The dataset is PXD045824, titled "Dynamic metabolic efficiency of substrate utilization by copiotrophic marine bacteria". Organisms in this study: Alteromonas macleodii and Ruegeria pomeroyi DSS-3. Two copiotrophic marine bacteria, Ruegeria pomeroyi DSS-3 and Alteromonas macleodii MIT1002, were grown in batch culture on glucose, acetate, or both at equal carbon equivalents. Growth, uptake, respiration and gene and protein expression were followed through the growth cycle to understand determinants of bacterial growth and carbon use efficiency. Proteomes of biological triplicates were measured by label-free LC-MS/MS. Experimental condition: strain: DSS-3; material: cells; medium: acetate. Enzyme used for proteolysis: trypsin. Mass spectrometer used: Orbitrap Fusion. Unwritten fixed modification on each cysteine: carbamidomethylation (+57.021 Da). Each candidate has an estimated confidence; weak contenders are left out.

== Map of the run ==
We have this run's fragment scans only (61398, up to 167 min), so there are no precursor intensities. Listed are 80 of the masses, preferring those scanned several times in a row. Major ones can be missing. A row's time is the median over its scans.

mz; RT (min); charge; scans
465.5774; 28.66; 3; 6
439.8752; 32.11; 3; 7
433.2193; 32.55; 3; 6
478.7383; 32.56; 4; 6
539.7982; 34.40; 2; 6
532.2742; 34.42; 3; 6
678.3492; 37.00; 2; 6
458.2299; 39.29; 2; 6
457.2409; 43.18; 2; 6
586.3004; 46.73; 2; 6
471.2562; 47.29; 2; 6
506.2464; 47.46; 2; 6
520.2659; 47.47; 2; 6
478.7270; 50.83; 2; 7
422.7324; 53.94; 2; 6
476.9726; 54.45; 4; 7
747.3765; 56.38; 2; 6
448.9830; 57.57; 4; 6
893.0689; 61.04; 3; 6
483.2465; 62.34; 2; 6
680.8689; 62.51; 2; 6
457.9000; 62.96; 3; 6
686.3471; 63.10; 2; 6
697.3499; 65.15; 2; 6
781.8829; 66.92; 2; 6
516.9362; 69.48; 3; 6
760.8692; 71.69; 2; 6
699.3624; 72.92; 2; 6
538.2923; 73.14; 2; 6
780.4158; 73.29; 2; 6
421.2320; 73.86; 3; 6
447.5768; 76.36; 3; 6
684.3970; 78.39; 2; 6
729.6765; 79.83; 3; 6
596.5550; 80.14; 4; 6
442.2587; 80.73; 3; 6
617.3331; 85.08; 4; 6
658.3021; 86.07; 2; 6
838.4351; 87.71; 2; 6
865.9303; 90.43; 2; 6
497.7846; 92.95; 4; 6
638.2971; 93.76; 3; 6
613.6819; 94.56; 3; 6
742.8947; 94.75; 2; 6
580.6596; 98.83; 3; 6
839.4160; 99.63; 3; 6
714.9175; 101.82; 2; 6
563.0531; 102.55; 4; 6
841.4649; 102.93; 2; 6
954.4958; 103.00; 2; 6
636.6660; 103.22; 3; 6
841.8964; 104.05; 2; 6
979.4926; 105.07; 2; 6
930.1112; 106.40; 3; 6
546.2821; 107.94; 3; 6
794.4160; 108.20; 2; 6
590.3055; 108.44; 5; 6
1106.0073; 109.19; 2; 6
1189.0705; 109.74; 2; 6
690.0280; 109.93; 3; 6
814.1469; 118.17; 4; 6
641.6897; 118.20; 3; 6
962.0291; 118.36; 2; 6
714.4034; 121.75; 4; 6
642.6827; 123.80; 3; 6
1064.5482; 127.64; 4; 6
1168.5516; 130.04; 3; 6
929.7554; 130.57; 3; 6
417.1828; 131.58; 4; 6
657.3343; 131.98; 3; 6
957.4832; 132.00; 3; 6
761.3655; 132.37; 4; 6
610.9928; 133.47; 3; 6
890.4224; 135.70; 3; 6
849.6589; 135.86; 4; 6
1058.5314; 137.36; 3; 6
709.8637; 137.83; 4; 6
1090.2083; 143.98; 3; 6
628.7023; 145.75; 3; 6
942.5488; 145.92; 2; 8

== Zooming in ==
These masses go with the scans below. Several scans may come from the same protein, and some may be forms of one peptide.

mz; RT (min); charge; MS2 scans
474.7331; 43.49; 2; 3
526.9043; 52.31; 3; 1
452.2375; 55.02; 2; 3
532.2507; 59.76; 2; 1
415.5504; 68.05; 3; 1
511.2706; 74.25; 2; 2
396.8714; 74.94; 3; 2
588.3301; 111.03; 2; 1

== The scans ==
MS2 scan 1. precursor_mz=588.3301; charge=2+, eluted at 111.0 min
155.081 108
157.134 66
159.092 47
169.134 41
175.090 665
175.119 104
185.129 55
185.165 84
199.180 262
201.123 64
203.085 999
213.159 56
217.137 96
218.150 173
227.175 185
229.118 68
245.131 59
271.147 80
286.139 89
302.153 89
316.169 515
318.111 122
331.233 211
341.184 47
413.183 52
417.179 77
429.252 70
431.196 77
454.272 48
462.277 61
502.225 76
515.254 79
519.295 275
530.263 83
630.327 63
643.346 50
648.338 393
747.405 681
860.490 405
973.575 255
Hits:
1. AMLLVEGMLAK | 99%
Source protein: 3-carboxy-cis,cis-muconate cycloisomerase (pcaB, Q5LKE9)
Peak labels:
y2 218.150
y3 331.233
y4 462.277
y5 519.295
y6 648.338
y7 747.405
y8 860.490
y9 973.575
b2 203.085
b3 316.169
b4 429.252
y2-NH3 201.123
y6-H2O 630.327
a2 175.090
internal-LA-CO 157.134
internal-LA 185.129
internal-LV-CO 185.165
internal-LL-CO 199.180
internal-LV 213.159
internal-ML-CO 217.137
internal-LL 227.175
internal-VE 229.118
internal-ML 245.131
internal-VEG 286.139
internal-GML 302.153
internal-EGM 318.111
internal-VEGM 417.179
internal-EGML 431.196

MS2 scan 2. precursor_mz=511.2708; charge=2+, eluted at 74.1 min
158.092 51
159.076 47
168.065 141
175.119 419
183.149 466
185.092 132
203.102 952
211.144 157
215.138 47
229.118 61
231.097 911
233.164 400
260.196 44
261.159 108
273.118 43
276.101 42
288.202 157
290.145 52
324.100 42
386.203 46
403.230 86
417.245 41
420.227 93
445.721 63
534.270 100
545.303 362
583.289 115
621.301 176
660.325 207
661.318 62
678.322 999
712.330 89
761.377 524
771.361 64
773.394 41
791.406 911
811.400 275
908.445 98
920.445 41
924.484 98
Hits:
1. LFTDGAELR | 99%
Source protein: 3-carboxy-cis,cis-muconate cycloisomerase (pcaB, Q5LKE9)
Peak labels:
y1 175.119
y2 288.202
y3 417.245
y5 545.303
y6 660.325
y7 761.377
y8 908.445
b2 261.159
y1-NH3 158.092
y8-H2O(2+) 445.721
a2 233.164
Further peaks fit a co-eluting peptide: TEIGSMLDR (2+, m/z 511.25): b2 231.097, y2 290.145, y3 403.230, y4 534.270, y5 621.301, y6 678.322, y7 791.406, y8 920.445

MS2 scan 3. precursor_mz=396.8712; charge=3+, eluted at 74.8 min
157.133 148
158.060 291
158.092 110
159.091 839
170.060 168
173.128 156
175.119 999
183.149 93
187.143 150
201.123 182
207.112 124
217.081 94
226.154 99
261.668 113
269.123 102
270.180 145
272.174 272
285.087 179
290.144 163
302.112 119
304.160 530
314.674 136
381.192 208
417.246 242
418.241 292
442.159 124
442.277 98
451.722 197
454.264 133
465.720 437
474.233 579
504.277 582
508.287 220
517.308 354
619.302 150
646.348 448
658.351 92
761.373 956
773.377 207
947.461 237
Hits:
1. GAIWDEVKDR | 99%
Source protein: Phosphate import ATP-binding protein PstB (pstB, Q5LS19)
Peak labels:
y1 175.119
y2 290.144
y3 418.241
y4 517.308
y5 646.348
y6 761.373
y6(2+) 381.192
y7 947.461
y7(2+) 474.233
y1-NH3 158.092
y5-H2O(2+) 314.674
y7-NH3(2+) 465.720
internal-WD 302.112
imm(W) 159.091
Further peaks fit a co-eluting peptide: PKLDLDSIER (3+, m/z 395.89): b2 226.154, y2 304.160, y3 417.246, b4 454.264, y4 504.277, y5 619.302

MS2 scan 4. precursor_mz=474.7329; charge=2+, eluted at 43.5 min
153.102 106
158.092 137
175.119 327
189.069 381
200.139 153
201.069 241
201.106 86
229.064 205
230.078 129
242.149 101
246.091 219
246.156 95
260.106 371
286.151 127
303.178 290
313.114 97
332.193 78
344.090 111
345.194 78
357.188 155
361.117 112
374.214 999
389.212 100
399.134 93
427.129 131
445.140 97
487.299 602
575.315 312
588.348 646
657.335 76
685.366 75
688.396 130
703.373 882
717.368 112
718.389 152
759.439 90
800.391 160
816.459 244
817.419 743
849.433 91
Hits:
1. MNDTIAGAR | 99%
Source protein: Phosphate import ATP-binding protein PstB (pstB, Q5LS19)
Peak labels:
y1 175.119
y2 246.156
y3 303.178
y4 374.214
y5 487.299
y6 588.348
y7 703.373
y8 817.419
b2 246.091
b3 361.117
y1-NH3 158.092
y3-NH3 286.151
y4-NH3 357.188
y7-H2O 685.366
y8-NH3 800.391
b2-NH3 229.064
b3-NH3 344.090
b4-NH3 445.140
internal-ND 230.078
internal-IAG 242.149

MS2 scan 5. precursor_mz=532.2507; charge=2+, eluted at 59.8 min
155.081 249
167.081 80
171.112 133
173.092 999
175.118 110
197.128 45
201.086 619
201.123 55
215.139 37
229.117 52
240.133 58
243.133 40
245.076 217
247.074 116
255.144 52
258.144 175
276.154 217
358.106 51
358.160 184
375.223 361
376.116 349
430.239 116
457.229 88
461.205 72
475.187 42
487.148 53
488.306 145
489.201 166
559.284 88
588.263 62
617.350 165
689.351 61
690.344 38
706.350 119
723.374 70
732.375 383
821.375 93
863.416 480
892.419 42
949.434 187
Hits:
1. AEMDEIVEK | 99%
Source protein: Phosphate import ATP-binding protein PstB (pstB, Q5LS19)
Peak labels:
y2 276.154
y3 375.223
y4 488.306
y5 617.350
y6 732.375
y7 863.416
b2 201.086
y2-H2O 258.144
a2 173.092
internal-VE-CO 201.123
internal-EI-CO 215.139
internal-VE 229.117
internal-EI 243.133
internal-DE 245.076
internal-MD 247.074
internal-EMD-H2O 358.106
internal-DEI 358.160
internal-EMD 376.116
internal-DEIV 457.229
internal-MDEI 489.201

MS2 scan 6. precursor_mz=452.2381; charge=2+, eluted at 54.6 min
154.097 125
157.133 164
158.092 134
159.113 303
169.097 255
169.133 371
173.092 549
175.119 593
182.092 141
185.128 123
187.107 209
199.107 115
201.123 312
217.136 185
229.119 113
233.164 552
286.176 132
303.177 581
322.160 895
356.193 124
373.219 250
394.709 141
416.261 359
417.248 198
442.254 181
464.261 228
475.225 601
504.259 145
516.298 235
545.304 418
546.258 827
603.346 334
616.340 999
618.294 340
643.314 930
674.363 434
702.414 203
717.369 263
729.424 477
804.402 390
Hits:
1. LFPAGDAGR | 95%
Source protein: 3-carboxy-cis,cis-muconate cycloisomerase (pcaB, Q5LKE9)
Peak labels:
y1 175.119
y3 303.177
y5 475.225
y6 546.258
y7 643.314
y7(2+) 322.160
y1-NH3 158.092
a2 233.164
Further peaks fit a co-eluting peptide: VSVNMPTR (2+, m/z 452.24): b2 187.107, b3 286.176, y3 373.219, y4 504.259, y6 717.369, y7 804.402

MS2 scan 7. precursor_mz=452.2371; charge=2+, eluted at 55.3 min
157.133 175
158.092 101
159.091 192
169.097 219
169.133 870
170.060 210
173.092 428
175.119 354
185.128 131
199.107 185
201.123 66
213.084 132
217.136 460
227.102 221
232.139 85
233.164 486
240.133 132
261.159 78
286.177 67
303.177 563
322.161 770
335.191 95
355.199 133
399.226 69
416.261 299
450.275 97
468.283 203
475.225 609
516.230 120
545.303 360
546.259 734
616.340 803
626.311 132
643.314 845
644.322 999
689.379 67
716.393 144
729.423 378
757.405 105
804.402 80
Same precursor as scan 6. Shared peaks include scan 6's y1, y3, y5, y6, y7 and y7(2+).
Hits:
1. LFPAGDAGR | 99%
Source protein: 3-carboxy-cis,cis-muconate cycloisomerase (pcaB, Q5LKE9)
Peak labels:
y1 175.119
y2 232.139
y3 303.177
y5 475.225
y6 546.259
y7 643.314
y7(2+) 322.161
b2 261.159
y1-NH3 158.092
a2 233.164

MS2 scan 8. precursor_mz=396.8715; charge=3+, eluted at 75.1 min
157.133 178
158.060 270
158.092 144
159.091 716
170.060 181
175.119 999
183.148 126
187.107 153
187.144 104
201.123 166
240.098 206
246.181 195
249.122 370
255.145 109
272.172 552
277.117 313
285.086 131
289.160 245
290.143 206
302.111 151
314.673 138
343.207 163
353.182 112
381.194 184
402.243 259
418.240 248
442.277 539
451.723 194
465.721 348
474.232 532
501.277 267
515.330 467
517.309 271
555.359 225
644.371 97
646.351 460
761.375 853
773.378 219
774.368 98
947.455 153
Same precursor as scan 3 and at about the same time. Recurring here: scan 3's y2, y3, y4, y5, y6, y6(2+), y7 and y7(2+).
Hits:
1. GAIWDEVKDR | 99%
Source protein: Phosphate import ATP-binding protein PstB (pstB, Q5LS19)
Peak labels:
y1 175.119
y2 290.143
y3 418.240
y4 517.309
y5 646.351
y6 761.375
y6(2+) 381.194
y7 947.455
y7(2+) 474.232
y1-NH3 158.092
y5-H2O(2+) 314.673
y7-NH3(2+) 465.721
internal-WD 302.111
imm(W) 159.091

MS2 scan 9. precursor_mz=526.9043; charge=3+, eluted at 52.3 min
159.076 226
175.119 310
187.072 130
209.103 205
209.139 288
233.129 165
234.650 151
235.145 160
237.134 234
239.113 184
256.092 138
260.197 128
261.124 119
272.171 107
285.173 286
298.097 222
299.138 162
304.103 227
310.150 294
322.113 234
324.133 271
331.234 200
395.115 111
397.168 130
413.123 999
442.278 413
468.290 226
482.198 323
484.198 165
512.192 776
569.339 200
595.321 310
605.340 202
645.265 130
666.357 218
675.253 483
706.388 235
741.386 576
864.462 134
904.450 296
Hits:
1. DCHVYYGDTHAIK | 99%
Source protein: Phosphate import ATP-binding protein PstB (pstB, Q5LS19)
Peak labels:
y2 260.197
y3 331.234
y4 468.290
y4(2+) 234.650
y5 569.339
y5(2+) 285.173
y7 741.386
y8 904.450
b3 413.123
b4 512.192
b5 675.253
y6-H2O 666.357
b3-H2O 395.115
a4 484.198
internal-HA 209.103
internal-HV-CO 209.139
internal-HV 237.134
internal-TH 239.113
internal-CH 298.097
internal-THA 310.150

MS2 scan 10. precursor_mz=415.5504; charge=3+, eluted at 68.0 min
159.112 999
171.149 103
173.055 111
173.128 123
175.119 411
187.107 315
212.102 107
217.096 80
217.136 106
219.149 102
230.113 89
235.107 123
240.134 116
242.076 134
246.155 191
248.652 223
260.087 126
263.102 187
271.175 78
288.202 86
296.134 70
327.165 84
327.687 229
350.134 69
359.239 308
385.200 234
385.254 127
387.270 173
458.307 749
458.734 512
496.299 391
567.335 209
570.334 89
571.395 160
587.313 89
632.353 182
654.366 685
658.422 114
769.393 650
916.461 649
Hits:
1. AASVFDSAHLAR | 99%
Source protein: 3-carboxy-cis,cis-muconate cycloisomerase (pcaB, Q5LKE9)
Peak labels:
y1 175.119
y2 246.155
y3 359.239
y4 496.299
y4(2+) 248.652
y5 567.335
y6 654.366
y6(2+) 327.687
y7 769.393
y7(2+) 385.200
y8 916.461
y8(2+) 458.734
b3 230.113
b3-H2O 212.102
internal-SV-CO 159.112
internal-SV 187.107
internal-FD-CO 235.107
internal-FD 263.102
internal-SAH 296.134
internal-FDS 350.134

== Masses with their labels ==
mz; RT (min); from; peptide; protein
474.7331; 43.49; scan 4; MNDTIAGAR; pstB
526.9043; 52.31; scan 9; DCHVYYGDTHAIK; pstB
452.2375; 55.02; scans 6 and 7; LFPAGDAGR; pcaB
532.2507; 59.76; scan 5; AEMDEIVEK; pstB
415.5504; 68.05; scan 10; AASVFDSAHLAR; pcaB
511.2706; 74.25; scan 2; LFTDGAELR; pcaB
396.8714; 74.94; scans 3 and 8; GAIWDEVKDR; pstB
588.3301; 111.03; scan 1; AMLLVEGMLAK; pcaB

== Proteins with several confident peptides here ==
- Scans 1, 2, 6, 7 and 10: 4 peptides of 3-carboxy-cis,cis-muconate cycloisomerase (pcaB, Q5LKE9). These scans cover residues 2-42 of its 445 residues.
- Scans 3, 4, 5, 8 and 9: 4 peptides of Phosphate import ATP-binding protein PstB (pstB, Q5LS19). These scans cover residues 22-34, 66-74, 132-140 and 145-154 of its 265 residues.